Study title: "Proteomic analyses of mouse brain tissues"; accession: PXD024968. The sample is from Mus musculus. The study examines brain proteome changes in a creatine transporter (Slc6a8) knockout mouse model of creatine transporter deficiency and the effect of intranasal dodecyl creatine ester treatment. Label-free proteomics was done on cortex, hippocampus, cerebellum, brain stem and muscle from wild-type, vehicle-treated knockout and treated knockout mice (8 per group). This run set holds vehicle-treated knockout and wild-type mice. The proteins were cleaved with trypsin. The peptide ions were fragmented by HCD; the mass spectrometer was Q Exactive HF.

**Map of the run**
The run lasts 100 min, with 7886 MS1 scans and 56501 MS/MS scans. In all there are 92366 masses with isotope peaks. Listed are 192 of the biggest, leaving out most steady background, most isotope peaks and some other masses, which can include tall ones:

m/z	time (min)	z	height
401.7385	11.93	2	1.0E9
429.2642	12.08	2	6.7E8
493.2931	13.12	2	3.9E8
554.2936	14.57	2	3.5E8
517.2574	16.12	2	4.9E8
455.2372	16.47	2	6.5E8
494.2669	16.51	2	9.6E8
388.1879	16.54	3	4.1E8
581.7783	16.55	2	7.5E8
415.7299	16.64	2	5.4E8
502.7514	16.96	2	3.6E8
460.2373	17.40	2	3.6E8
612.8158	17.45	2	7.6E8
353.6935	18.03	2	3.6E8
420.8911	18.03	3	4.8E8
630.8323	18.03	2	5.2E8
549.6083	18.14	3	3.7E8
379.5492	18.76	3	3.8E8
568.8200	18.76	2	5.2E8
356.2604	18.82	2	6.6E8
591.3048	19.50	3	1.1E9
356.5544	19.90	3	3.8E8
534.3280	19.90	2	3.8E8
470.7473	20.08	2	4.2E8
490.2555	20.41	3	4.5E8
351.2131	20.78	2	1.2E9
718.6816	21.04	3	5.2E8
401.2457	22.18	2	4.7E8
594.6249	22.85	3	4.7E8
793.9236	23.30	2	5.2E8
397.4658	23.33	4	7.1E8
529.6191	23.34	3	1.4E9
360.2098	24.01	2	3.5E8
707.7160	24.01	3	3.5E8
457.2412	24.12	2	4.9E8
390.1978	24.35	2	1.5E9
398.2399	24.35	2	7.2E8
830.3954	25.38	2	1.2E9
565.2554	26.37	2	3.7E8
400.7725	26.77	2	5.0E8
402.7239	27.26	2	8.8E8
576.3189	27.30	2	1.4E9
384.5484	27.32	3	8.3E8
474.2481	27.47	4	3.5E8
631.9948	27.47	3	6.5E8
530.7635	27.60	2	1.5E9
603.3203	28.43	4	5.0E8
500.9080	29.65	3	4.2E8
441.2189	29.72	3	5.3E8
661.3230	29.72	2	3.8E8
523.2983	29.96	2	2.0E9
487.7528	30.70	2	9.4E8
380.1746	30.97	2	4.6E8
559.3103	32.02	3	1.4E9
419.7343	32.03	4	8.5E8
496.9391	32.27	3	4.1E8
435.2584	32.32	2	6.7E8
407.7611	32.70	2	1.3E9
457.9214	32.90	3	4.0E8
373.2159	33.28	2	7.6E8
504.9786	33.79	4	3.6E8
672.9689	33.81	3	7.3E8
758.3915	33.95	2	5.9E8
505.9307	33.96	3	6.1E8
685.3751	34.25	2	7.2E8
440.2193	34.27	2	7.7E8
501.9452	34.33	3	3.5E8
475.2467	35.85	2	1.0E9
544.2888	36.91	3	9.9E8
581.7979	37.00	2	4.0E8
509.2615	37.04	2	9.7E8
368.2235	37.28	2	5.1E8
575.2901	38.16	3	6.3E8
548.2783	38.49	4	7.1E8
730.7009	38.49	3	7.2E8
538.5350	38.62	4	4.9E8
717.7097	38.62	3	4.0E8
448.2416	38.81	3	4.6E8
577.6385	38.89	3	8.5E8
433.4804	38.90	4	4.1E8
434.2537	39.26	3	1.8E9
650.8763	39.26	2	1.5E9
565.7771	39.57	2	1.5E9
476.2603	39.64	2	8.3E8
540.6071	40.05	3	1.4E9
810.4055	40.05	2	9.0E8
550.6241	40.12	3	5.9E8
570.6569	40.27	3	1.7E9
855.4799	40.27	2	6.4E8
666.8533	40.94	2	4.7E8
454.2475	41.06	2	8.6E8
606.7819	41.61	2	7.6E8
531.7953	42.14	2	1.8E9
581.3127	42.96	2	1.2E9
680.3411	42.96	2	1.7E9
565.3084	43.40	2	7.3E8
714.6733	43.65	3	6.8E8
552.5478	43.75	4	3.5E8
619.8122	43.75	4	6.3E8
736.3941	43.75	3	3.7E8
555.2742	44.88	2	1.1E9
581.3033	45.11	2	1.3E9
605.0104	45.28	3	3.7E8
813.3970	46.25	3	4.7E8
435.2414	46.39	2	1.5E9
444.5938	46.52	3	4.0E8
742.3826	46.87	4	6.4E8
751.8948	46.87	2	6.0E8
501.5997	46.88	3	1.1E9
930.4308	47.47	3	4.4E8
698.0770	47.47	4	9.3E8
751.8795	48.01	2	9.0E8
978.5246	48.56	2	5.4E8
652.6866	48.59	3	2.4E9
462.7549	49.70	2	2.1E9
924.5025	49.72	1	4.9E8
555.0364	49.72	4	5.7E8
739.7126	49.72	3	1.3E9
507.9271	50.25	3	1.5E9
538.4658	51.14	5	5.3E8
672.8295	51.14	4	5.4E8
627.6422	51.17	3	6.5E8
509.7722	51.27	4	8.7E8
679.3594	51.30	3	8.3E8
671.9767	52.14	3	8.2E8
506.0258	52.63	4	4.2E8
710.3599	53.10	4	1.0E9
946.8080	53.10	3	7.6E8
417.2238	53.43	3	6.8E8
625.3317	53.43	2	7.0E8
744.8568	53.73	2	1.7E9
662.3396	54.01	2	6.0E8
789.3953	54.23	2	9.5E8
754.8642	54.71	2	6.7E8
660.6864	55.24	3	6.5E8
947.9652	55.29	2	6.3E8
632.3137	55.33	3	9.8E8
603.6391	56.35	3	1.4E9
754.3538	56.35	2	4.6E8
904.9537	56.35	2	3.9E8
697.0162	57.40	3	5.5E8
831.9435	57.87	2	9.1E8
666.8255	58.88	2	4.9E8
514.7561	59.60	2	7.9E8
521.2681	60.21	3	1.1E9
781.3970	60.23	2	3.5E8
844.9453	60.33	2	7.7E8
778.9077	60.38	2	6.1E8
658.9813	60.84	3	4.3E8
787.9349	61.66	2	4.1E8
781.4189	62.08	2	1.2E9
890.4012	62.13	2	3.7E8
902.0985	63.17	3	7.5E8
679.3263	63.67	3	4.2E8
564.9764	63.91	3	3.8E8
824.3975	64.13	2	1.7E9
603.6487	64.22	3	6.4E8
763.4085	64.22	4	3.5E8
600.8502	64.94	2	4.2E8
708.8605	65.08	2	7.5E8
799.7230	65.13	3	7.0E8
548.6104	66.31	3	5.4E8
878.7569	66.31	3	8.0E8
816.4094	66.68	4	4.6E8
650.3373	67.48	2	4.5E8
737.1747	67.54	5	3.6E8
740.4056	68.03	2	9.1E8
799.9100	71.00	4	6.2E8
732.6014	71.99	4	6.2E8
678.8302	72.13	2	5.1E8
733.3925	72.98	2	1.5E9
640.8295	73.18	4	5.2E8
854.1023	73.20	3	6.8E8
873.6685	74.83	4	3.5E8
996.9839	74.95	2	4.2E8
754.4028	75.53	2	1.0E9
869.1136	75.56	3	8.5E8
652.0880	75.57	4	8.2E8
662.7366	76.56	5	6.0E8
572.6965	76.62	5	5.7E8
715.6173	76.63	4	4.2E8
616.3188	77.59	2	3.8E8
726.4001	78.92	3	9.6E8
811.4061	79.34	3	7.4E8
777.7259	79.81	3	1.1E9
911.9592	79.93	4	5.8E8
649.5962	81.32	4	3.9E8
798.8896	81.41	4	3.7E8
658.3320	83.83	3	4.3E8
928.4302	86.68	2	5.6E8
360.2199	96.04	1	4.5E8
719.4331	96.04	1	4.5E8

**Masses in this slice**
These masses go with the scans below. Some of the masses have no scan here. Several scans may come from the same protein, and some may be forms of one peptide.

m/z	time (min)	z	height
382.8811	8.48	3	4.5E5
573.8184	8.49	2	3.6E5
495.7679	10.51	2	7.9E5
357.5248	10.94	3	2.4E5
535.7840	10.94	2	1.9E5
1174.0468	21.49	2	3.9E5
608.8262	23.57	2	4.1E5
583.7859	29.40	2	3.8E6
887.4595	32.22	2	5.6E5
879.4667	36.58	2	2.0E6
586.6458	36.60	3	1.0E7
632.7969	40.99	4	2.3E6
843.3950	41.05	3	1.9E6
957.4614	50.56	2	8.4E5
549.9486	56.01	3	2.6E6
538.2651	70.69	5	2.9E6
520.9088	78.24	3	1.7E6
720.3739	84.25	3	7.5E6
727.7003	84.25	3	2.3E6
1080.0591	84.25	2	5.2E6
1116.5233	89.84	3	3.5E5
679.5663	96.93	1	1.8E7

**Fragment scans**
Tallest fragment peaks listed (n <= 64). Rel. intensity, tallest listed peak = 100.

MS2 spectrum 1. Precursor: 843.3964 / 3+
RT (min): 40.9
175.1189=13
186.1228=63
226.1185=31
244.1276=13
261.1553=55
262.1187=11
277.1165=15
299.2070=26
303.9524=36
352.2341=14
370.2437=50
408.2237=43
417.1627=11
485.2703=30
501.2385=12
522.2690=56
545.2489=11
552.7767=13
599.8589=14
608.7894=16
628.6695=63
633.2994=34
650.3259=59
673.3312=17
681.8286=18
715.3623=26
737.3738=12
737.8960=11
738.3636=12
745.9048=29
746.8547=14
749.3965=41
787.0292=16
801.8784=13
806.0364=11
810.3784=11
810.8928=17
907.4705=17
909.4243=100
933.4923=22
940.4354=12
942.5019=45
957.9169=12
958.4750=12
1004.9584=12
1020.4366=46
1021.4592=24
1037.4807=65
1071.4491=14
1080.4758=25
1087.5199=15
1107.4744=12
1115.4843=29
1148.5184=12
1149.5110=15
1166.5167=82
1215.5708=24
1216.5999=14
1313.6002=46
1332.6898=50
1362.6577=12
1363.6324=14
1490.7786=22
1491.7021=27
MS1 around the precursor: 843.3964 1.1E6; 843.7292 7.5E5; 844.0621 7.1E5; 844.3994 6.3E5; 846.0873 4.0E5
Ions assigned: 261.1553 (y2+) | 408.2237 (y3+) | 522.2690 (y4+) | 650.3259 (y5+) | 749.3965 (y6+) | 909.4243 (y7+) | 1037.4807 (y8+) | 1166.5167 (y9+) | 1313.6002 (y10+) | 1115.4843 (y18++) | 299.2070 (b3+) | 370.2437 (b4+) | 485.2703 (b5+) | 715.3623 (b7+) | 958.4750 (b9+) | 1087.5199 (b10+) | 1215.5708 (b11+) | 1362.6577 (b12+) | 681.8286 (b12++) | 1491.7021 (b13+) | 810.3784 (b14++) | 244.1276 (y2-NH3+) | 633.2994 (y5-NH3+) | 1020.4366 (y8-NH3+) | 1148.5184 (y9-H2O+) | 1149.5110 (y9-NH3+) | 1071.4491 (y17-NH3++) | 352.2341 (b4-H2O+) | 801.8784 (b14-NH3++) | 186.1228 (int(GK)) | 262.1187 (int(NF)) | 277.1165 (int(FE)) | 417.1627 (int(ADET))
Proposed peptide: LGKADETKDEQFEQC(cam)VQNFNK 0.99
From: Myc box-dependent-interacting protein 1 (Bin1, O08539)

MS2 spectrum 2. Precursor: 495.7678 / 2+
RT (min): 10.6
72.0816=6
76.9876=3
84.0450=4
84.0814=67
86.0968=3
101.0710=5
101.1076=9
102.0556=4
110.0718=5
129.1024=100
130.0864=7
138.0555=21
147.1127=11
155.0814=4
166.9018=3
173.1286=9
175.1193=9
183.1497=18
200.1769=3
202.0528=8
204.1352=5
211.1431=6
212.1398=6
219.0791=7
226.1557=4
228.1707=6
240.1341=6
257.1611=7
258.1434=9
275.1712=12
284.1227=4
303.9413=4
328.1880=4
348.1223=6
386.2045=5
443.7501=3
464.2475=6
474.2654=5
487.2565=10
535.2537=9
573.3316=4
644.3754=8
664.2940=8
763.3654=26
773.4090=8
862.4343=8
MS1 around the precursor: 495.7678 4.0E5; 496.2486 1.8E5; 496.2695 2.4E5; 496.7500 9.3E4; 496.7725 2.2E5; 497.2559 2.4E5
Ions assigned: 147.1127 (y1+) | 275.1712 (y2+) | 535.2537 (y4+) | 664.2940 (y5+) | 763.3654 (y6+) | 862.4343 (y7+) | 228.1707 (b2+) | 129.1024 (y1-H2O+) | 130.0864 (y1-NH3+) | 257.1611 (y2-H2O+) | 258.1434 (y2-NH3+) | 386.2045 (y3-H2O+) | 211.1431 (b2-NH3+) | 101.1076 (a1+) | 200.1769 (a2+) | 487.2565 (precursor-NH3++) | 328.1880 (int(VVE)) | 72.0816 (Imm-V) | 84.0450 (Imm-E-H2O) | 84.0814 (Imm-K-NH3) | 101.0710 (Imm-Q) | 102.0556 (Imm-E)
Proposed peptide: KVVEMEQK 0.99
From: Nebulin (Neb, A0A571BF58)

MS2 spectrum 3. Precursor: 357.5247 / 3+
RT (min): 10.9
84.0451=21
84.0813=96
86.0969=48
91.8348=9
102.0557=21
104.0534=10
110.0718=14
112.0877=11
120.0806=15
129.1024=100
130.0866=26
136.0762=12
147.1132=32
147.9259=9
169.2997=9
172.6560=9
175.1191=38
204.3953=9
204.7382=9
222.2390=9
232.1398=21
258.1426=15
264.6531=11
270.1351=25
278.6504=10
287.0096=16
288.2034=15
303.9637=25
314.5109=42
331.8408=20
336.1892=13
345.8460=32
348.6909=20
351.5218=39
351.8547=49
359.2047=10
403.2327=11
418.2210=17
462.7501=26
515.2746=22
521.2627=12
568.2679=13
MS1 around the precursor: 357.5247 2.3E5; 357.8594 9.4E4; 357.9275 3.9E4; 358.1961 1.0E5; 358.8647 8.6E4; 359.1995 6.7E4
Ions assigned: 175.1191 (y1+) | 232.1398 (y2+) | 418.2210 (y3+) | 515.2746 (y4+) | 258.1426 (y4++) | 336.1892 (y5++) | 314.5109 (y8+++) | 278.6504 (b5++) | 462.7501 (y8-NH3++) | 270.1351 (b5-NH3++) | 102.0557 (a1+) | 351.5218 (precursor-H2O+++) | 351.8547 (precursor-NH3+++) | 84.0451 (Imm-E-H2O) | 112.0877 (Imm-R-NH3)
Proposed peptide: EGGRRPWGR 0.99
From: Junctional sarcoplasmic reticulum protein 1 (Jsrp1, Q3MI48)

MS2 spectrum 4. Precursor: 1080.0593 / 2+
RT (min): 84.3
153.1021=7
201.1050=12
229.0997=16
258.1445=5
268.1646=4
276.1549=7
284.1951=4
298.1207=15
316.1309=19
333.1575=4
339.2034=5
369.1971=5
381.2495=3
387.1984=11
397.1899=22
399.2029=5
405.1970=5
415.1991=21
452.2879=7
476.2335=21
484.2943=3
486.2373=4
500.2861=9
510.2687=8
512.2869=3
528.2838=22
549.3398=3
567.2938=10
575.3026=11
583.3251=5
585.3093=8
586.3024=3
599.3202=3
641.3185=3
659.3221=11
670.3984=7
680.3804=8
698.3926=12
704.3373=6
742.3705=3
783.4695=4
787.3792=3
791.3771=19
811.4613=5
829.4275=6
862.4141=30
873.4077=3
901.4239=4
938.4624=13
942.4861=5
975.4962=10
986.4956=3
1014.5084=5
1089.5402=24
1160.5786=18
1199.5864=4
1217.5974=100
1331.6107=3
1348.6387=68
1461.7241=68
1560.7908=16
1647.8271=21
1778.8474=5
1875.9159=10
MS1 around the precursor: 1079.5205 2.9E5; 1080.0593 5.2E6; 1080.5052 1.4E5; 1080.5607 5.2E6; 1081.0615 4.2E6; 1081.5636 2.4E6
Ions assigned: 276.1549 (y2+) | 405.1970 (y3+) | 476.2335 (y4+) | 575.3026 (y5+) | 791.3771 (y7+) | 862.4141 (y8+) | 975.4962 (y9+) | 1089.5402 (y10+) | 1160.5786 (y11+) | 1217.5974 (y12+) | 1348.6387 (y13+) | 1461.7241 (y14+) | 1560.7908 (y15+) | 1647.8271 (y16+) | 1778.8474 (y17+) | 1875.9159 (y18+) | 938.4624 (y18++) | 284.1951 (b3+) | 381.2495 (b4+) | 512.2869 (b5+) | 599.3202 (b6+) | 698.3926 (b7+) | 258.1445 (y2-H2O+) | 1199.5864 (y12-H2O+) | 1331.6107 (y13-NH3+) | 986.4956 (y19-NH3++) | 1014.5084 (y20-H2O++) | 153.1021 (b2-H2O+) | 680.3804 (b7-H2O+) | 484.2943 (a5+) | 670.3984 (a7+) | 201.1050 (int(PM-CO)) | 229.0997 (int(PM)) | 268.1646 (int(GIP)) | 298.1207 (int(PMS-H2O)) | 316.1309 (int(PMS)) | 399.2029 (int(GIPM)) | 415.1991 (int(PMSV)) | 528.2838 (int(PMSVL)) | 659.3221 (int(PMSVLM))
Proposed peptide: LGIPMSVLMGANIASEVAEEK 0.99
From: Glycerol-3-phosphate dehydrogenase [NAD(+)], cytoplasmic (Gpd1, P13707)

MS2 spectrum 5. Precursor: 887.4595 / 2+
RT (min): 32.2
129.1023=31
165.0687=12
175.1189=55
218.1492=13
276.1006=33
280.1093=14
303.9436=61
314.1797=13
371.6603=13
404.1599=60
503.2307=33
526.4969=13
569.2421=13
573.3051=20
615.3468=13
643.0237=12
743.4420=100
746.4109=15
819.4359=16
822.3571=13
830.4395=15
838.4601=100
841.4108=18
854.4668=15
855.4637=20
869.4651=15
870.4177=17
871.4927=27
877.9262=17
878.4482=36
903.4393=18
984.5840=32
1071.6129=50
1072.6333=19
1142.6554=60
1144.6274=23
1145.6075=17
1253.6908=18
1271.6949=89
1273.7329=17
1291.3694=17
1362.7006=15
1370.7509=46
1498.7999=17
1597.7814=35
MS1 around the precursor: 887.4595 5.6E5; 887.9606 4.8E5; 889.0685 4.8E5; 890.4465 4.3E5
Ions assigned: 743.4420 (y6+) | 871.4927 (y7+) | 984.5840 (y8+) | 1071.6129 (y9+) | 1142.6554 (y10+) | 1271.6949 (y11+) | 1370.7509 (y12+) | 1498.7999 (y13+) | 276.1006 (b2+) | 404.1599 (b3+) | 503.2307 (b4+) | 129.1023 (y1-H2O+) | 854.4668 (y7-NH3+) | 1253.6908 (y11-H2O+) | 855.4637 (precursor-CH4SO++) | 878.4482 (precursor-H2O++)
Proposed peptide: M(ox)QQVEASLQPETLRK 0.99
From: Serine (or cysteine) peptidase inhibitor, clade A, member 3K (Serpina3k, A0A0R4J0I1) (or a close relative)

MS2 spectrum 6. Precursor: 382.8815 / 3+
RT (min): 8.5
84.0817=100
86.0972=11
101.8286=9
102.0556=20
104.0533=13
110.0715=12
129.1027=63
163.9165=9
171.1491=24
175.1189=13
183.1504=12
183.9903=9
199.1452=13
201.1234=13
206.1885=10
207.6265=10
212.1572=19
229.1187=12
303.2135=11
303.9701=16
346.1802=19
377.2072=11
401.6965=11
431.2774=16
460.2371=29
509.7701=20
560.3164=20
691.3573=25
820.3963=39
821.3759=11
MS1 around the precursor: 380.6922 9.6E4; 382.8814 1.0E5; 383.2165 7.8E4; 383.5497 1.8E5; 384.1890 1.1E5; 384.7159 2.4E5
Relative to scan 2, this peptide measures about 156.10 Da heavier. Shifted by that mass: scan 2's y1+ to 303.2135 (y2+ here), y2+ to 431.2774 (y3+ here), y4+ to 691.3573 (y5+ here), y5+ to 820.3963 (y6+ here).
Ions assigned: 175.1189 (y1+) | 303.2135 (y2+) | 431.2774 (y3+) | 560.3164 (y4+) | 691.3573 (y5+) | 346.1802 (y5++) | 820.3963 (y6+) | 460.2371 (y7++) | 509.7701 (y8++) | 207.6265 (y3-NH3++) | 401.6965 (y6-H2O++) | 377.2072 (precursor-NH3+++) | 84.0817 (Imm-K-NH3) | 102.0556 (Imm-E) | 104.0533 (Imm-M)
Proposed peptide: KVVEMEQKR 0.99
From: Nebulin (Neb, A0A571BF58)

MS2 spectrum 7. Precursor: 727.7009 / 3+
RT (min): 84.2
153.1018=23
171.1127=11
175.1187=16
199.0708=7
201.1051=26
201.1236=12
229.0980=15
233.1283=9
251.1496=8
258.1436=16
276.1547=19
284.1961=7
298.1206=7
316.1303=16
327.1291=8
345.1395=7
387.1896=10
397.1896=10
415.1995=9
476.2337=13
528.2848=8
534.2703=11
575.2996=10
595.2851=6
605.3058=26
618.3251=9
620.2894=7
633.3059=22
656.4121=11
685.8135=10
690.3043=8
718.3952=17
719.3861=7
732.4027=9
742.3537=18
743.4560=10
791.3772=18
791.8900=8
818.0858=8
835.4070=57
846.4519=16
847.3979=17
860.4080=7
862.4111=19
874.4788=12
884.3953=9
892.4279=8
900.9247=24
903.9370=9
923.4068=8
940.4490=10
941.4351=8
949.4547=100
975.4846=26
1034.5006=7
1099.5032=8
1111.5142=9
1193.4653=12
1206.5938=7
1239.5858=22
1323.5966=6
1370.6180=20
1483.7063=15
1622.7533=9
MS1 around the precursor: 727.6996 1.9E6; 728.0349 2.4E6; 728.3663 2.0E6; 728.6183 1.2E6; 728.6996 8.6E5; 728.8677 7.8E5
Ions assigned: no ion series assigned
Proposed peptide: no reliable match

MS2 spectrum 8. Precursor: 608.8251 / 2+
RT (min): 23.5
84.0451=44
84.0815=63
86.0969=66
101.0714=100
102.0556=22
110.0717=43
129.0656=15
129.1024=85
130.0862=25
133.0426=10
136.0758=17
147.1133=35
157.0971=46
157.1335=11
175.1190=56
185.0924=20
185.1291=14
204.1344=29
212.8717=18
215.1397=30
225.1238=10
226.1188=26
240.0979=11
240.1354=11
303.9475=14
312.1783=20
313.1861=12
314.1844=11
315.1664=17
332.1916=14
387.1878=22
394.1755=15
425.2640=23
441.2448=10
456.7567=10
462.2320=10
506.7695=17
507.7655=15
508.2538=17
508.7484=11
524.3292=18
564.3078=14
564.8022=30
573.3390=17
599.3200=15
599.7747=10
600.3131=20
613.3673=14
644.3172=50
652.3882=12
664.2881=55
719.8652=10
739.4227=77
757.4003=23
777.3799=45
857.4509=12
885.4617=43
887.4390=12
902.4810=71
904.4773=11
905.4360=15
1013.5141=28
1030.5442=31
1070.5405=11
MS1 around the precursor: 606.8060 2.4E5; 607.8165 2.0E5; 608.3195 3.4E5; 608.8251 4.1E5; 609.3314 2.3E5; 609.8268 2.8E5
Ions assigned: 147.1133 (y1+) | 204.1344 (y2+) | 332.1916 (y3+) | 573.3390 (y5+) | 644.3172 (b5+) | 885.4617 (b7+) | 1013.5141 (b8+) | 1070.5405 (b9+) | 129.1024 (y1-H2O+) | 130.0862 (y1-NH3+) | 314.1844 (y3-H2O+) | 315.1664 (y3-NH3+) | 600.3131 (precursor-NH3++) | 84.0451 (Imm-E-H2O) | 84.0815 (Imm-K-NH3) | 86.0969 (Imm-L/I) | 101.0714 (Imm-Q) | 102.0556 (Imm-E)
Proposed peptide: MVQERQLQGK 0.90
From: Antigen presenting cell lectin-like receptor A2 (Clec4b1, Q7TS58)

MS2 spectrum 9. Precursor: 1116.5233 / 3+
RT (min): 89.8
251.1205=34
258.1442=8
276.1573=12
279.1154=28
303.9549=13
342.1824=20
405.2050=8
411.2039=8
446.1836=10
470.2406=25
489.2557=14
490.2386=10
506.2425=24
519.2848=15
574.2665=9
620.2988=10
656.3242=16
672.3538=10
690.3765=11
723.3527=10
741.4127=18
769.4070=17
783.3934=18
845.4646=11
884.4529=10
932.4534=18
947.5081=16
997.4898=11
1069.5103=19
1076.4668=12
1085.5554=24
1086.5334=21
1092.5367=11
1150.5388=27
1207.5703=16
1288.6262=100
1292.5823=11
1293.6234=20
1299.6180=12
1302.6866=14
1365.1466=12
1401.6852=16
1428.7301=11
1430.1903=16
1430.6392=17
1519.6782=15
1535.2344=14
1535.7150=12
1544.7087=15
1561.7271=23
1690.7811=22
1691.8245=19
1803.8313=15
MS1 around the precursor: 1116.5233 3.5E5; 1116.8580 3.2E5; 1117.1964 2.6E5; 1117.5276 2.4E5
Ions assigned: 276.1573 (y2+) | 405.2050 (y3+) | 506.2425 (y4+) | 690.3765 (y6+) | 947.5081 (y8+) | 1288.6262 (y11+) | 1401.6852 (y12+) | 1561.7271 (y13+) | 1690.7811 (y14+) | 1150.5388 (y19++) | 1535.2344 (y25++) | 279.1154 (b2+) | 489.2557 (b4+) | 620.2988 (b5+) | 1544.7087 (b12+) | 1365.1466 (b22++) | 258.1442 (y2-H2O+) | 672.3538 (y6-H2O+) | 251.1205 (a2+)
Proposed peptide: FMPIMQ(deam)WLYFDALEC(cam)LPEDKEALTEEK 0.65 / FMPIMQWLYFDALEC(cam)LPEDKEALTEEK isolated at M+1 0.10
From: Ubiquitin-like modifier-activating enzyme 1 (Uba1, Q02053), if the peptide is right

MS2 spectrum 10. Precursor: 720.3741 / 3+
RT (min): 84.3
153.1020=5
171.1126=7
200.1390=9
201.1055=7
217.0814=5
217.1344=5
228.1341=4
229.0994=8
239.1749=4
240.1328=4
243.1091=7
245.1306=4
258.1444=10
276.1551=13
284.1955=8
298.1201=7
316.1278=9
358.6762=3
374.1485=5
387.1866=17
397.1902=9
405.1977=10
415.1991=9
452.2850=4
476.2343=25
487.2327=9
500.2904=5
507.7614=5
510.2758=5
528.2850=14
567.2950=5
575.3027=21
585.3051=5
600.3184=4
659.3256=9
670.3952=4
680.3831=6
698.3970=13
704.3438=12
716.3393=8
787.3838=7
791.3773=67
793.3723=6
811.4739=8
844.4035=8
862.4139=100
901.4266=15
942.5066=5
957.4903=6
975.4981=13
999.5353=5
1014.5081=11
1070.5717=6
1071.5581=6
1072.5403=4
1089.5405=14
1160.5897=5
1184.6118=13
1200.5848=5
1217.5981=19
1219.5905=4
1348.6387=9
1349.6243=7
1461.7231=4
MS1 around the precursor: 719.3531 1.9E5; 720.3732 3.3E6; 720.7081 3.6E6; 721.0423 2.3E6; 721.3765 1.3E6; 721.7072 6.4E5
The same neutral mass as scan 4, in a different charge state and at about the same time. Recurring here: that scan's y5+, y7+, y8+, y9+, y10+, y12+, y13+ and y14+.
Ions assigned: 276.1551 (y2+) | 405.1977 (y3+) | 476.2343 (y4+) | 575.3027 (y5+) | 704.3438 (y6+) | 791.3773 (y7+) | 862.4139 (y8+) | 975.4981 (y9+) | 1089.5405 (y10+) | 1217.5981 (y12+) | 1348.6387 (y13+) | 1461.7231 (y14+) | 171.1126 (b2+) | 284.1955 (b3+) | 811.4739 (b8+) | 942.5066 (b9+) | 999.5353 (b10+) | 1070.5717 (b11+) | 1184.6118 (b12+) | 258.1444 (y2-H2O+) | 387.1866 (y3-H2O+) | 844.4035 (y8-H2O+) | 957.4903 (y9-H2O+) | 1014.5081 (y20-H2O++) | 153.1020 (b2-H2O+) | 680.3831 (b7-H2O+) | 200.1390 (int(NI-CO)) | 201.1055 (int(PM-CO)) | 217.0814 (int(SE)) | 217.1344 (int(LM-CO)) | 228.1341 (int(NI)) | 229.0994 (int(PM)) | 243.1091 (int(GAN)) | 245.1306 (int(LM)) | 374.1485 (int(MGAN)) | 415.1991 (int(PMSV)) | 528.2850 (int(PMSVL)) | 659.3256 (int(PMSVLM))
Proposed peptide: LGIPMSVLMGANIASEVAEEK 0.99
From: Glycerol-3-phosphate dehydrogenase [NAD(+)], cytoplasmic (Gpd1, P13707)

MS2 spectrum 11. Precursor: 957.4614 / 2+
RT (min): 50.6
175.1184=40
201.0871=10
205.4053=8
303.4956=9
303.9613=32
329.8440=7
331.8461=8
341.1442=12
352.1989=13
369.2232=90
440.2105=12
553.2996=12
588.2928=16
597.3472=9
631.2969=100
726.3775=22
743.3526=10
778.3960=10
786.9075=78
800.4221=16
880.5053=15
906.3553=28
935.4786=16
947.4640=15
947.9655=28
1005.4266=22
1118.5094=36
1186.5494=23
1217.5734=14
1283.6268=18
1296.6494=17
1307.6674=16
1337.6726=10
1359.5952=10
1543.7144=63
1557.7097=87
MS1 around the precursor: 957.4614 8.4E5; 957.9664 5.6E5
Ions assigned: 175.1184 (y1+) | 631.2969 (y5+) | 906.3553 (y7+) | 1005.4266 (y8+) | 1118.5094 (y9+) | 1217.5734 (y10+) | 1557.7097 (y13+) | 1283.6268 (b11+) | 341.1442 (int(PEN)) | 440.2105 (int(PENV)) | 553.2996 (int(PENVL))
Proposed peptide: DLKPENVLVC(cam)DPAC(cam)QR 0.99
From: Serine/threonine-protein kinase SBK2 (Sbk2, P0C5K1)

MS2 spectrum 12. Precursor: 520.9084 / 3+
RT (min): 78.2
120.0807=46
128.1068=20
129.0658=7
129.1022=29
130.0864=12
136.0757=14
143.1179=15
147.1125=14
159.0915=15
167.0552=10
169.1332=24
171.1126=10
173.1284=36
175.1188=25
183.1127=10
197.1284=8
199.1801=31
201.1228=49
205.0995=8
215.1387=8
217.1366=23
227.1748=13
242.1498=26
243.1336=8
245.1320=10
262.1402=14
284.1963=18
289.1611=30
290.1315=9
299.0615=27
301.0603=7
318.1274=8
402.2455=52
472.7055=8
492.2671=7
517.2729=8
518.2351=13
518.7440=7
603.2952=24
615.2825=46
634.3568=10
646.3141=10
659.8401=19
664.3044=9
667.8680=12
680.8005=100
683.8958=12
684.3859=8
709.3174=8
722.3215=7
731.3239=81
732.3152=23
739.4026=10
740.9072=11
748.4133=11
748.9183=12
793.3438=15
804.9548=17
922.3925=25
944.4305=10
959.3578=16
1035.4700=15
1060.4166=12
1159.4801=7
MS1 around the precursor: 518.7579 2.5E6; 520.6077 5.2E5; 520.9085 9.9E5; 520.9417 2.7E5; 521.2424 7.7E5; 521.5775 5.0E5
Ions assigned: 175.1188 (y1+) | 289.1611 (y3+) | 402.2455 (y4+) | 517.2729 (y5+) | 646.3141 (y6+) | 472.7055 (y8++) | 615.2825 (y10++) | 680.8005 (y11++) | 731.3239 (y12++) | 201.1228 (b2+) | 1159.4801 (b9+) | 722.3215 (y12-H2O++) | 183.1127 (b2-H2O+) | 173.1284 (a2+) | 143.1179 (int(IG-CO)) | 171.1126 (int(IG)) | 290.1315 (int(MW-CO)) | 318.1274 (int(MW)) | 120.0807 (Imm-F) | 159.0915 (Imm-W)
Proposed peptide: VTMWVFEEDIGGR and a sodium ion in place of a proton (+21.982 Da), position not fixed by the fragments 0.90
From: Glycerol-3-phosphate dehydrogenase [NAD(+)], cytoplasmic (Gpd1, P13707)

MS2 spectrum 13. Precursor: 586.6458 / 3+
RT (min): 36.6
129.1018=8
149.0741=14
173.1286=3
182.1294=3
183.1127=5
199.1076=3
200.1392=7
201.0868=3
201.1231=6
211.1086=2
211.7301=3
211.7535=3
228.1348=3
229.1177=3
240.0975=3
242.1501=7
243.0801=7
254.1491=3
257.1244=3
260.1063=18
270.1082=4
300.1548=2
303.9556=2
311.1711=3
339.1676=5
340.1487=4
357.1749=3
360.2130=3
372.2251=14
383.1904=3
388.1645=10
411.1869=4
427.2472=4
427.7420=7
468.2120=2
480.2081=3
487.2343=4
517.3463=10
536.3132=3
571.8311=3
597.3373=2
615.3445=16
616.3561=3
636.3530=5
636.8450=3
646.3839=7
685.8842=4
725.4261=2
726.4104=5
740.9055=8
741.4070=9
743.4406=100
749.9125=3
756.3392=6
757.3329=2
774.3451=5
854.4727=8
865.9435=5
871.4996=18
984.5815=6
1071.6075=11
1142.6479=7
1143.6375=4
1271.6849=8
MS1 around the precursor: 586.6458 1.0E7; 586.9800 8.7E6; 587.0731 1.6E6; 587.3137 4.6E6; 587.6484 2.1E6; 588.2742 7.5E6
Against scan 5, this peptide measures about 15.99 Da lighter. Shared peaks include that scan's y6+, y7+, y8+, y9+, y10+ and y11+. Moved by the same mass: that scan's b2+ to 260.1063, b3+ to 388.1645, b4+ to 487.2343.
Ions assigned: 517.3463 (y4+) | 646.3839 (y5+) | 743.4406 (y6+) | 372.2251 (y6++) | 871.4996 (y7+) | 984.5815 (y8+) | 1071.6075 (y9+) | 536.3132 (y9++) | 1142.6479 (y10+) | 571.8311 (y10++) | 1271.6849 (y11+) | 636.3530 (y11++) | 685.8842 (y12++) | 749.9125 (y13++) | 260.1063 (b2+) | 388.1645 (b3+) | 487.2343 (b4+) | 774.3451 (b7+) | 129.1018 (y1-H2O+) | 200.1392 (y3-NH3++) | 725.4261 (y6-H2O+) | 726.4104 (y6-NH3+) | 854.4727 (y7-NH3+) | 427.2472 (y7-H2O++) | 427.7420 (y7-NH3++) | 740.9055 (y13-H2O++) | 741.4070 (y13-NH3++) | 243.0801 (b2-NH3+) | 756.3392 (b7-H2O+) | 173.1286 (int(SL-CO)) | 183.1127 (int(SL-H2O)) | 201.0868 (int(EA)) | 201.1231 (int(SL)) | 211.1086 (int(VE-H2O)) | 228.1348 (int(QV)) | 229.1177 (int(VE)) | 242.1501 (int(LQ)) | 257.1244 (int(QQ)) | 300.1548 (int(VEA)) | 339.1676 (int(QVE-H2O)) | 357.1749 (int(QVE)) | 597.3373 (int(PETLR))
Proposed peptide: MQQVEASLQPETLRK 0.99
From: Serine (or cysteine) peptidase inhibitor, clade A, member 3K (Serpina3k, A0A0R4J0I1) (or a close relative)

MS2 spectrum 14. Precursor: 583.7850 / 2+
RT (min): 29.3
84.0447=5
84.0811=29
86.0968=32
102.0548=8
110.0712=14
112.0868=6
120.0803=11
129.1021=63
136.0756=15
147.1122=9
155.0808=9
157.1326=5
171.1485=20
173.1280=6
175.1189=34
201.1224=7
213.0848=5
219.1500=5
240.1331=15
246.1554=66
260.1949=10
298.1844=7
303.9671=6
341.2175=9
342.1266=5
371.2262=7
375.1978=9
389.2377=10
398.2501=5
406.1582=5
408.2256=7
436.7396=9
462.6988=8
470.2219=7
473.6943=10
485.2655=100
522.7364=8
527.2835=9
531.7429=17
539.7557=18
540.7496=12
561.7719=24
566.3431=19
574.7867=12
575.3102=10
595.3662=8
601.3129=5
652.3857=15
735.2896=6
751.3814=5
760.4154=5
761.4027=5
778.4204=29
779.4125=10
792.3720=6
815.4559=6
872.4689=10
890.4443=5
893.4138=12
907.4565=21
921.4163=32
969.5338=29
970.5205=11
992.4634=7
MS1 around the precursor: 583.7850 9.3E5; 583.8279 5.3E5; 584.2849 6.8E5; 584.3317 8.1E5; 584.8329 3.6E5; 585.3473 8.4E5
Ions assigned: no ion series assigned
Proposed peptide: not identified

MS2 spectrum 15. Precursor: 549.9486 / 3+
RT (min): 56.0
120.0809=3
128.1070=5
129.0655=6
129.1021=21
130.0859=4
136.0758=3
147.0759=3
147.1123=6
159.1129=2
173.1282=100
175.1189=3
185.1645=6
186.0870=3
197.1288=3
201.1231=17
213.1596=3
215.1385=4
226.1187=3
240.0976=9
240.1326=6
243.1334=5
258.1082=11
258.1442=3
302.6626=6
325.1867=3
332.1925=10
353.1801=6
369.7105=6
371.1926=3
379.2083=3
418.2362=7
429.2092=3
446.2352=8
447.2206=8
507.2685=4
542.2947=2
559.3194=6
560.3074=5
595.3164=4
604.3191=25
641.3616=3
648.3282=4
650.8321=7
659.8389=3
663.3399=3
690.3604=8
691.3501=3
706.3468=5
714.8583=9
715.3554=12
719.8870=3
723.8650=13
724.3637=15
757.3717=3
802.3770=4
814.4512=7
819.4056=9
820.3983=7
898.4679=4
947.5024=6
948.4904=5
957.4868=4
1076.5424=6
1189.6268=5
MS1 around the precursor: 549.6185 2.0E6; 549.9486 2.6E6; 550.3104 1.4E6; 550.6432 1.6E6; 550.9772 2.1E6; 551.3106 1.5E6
Ions assigned: 147.1123 (y1+) | 332.1925 (y3+) | 446.2352 (y4+) | 559.3194 (y5+) | 690.3604 (y6+) | 819.4056 (y7+) | 947.5024 (y8+) | 1076.5424 (y9+) | 1189.6268 (y10+) | 595.3164 (y10++) | 723.8650 (y12++) | 201.1231 (b2+) | 957.4868 (b8+) | 129.1021 (y1-H2O+) | 130.0859 (y1-NH3+) | 258.1442 (y2-NH3+) | 429.2092 (y4-NH3+) | 542.2947 (y5-NH3+) | 802.3770 (y7-NH3+) | 650.8321 (y11-NH3++) | 714.8583 (y12-H2O++) | 715.3554 (y12-NH3++) | 173.1282 (a2+) | 186.0870 (int(GQ)) | 215.1385 (int(IE-CO)) | 240.0976 (int(EQ-H2O)) | 243.1334 (int(IE)) | 258.1082 (int(EQ)) | 353.1801 (int(IEQ-H2O)) | 371.1926 (int(IEQ)) | 724.3637 (y12++ iso1)
Proposed peptide: SIEQLEKEMLNGQK isolated at M+1 0.55 / SIEQ(deam)LEKEMLNGQK 0.35
From: Glycerol-3-phosphate dehydrogenase [NAD(+)], cytoplasmic (Gpd1, P13707)

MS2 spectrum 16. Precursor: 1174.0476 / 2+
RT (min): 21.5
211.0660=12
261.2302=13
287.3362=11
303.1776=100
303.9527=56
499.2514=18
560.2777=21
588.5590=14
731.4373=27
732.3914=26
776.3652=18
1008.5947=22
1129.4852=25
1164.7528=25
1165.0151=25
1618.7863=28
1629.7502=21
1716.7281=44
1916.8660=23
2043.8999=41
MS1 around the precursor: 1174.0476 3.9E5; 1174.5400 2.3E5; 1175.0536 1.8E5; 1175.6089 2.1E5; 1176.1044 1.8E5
Ions assigned: 303.1776 (y2+) | 560.2777 (y5+) | 776.3652 (y7+) | 1129.4852 (y10+) | 1716.7281 (y16+) | 1916.8660 (y18+) | 2043.8999 (b21+) | 499.2514 (b6-H2O+) | 1165.0151 (precursor-NH3++)
Proposed peptide: SASALSISGGEEKSEHSEAADQR isolated at M+1 0.90
From: Nebulin (Neb, A0A571BF58)

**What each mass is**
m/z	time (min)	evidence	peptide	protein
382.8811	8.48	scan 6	KVVEMEQKR	Neb
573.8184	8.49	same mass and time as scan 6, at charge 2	KVVEMEQKR	Neb
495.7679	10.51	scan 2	KVVEMEQK	Neb
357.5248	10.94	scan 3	EGGRRPWGR	Jsrp1
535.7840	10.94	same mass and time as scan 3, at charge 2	EGGRRPWGR	Jsrp1
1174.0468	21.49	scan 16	SASALSISGGEEKSEHSEAADQR isolated at M+1	Neb
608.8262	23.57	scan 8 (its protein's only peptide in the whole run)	MVQERQLQGK	Clec4b1 (rests on one peptide)
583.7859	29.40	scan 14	unlabelled	-
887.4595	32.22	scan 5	M(ox)QQVEASLQPETLRK	Serpina3k (or a close relative)
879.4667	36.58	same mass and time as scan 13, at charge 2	MQQVEASLQPETLRK	Serpina3k (or a close relative)
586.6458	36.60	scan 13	MQQVEASLQPETLRK	Serpina3k (or a close relative)
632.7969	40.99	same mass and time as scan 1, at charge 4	LGKADETKDEQFEQC(cam)VQNFNK	Bin1
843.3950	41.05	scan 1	LGKADETKDEQFEQC(cam)VQNFNK	Bin1
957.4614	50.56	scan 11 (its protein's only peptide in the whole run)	DLKPENVLVC(cam)DPAC(cam)QR	Sbk2 (rests on one peptide)
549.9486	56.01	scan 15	SIEQLEKEMLNGQK isolated at M+1 (uncertain)	Gpd1
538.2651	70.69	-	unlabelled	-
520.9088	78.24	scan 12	VTMWVFEEDIGGR and a sodium ion in place of a proton (+21.982 Da), position not fixed by the fragments	Gpd1
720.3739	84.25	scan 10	LGIPMSVLMGANIASEVAEEK	Gpd1
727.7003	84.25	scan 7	unlabelled	-
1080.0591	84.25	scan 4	LGIPMSVLMGANIASEVAEEK	Gpd1
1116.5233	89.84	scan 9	FMPIMQ(deam)WLYFDALEC(cam)LPEDKEALTEEK (uncertain)	Uba1, if the peptide is right
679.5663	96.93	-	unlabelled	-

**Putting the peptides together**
- Scans 2, 6 and 16: 3 peptides of Nebulin (Neb, A0A571BF58). These scans cover residues 7331-7339 and 7392-7414 of its 7523 residues.
- Scans 4, 10, 12 and 15: 3 peptides of Glycerol-3-phosphate dehydrogenase [NAD(+)], cytoplasmic (Gpd1, P13707). These scans cover residues 36-48, 140-160 and 283-296 of its 349 residues.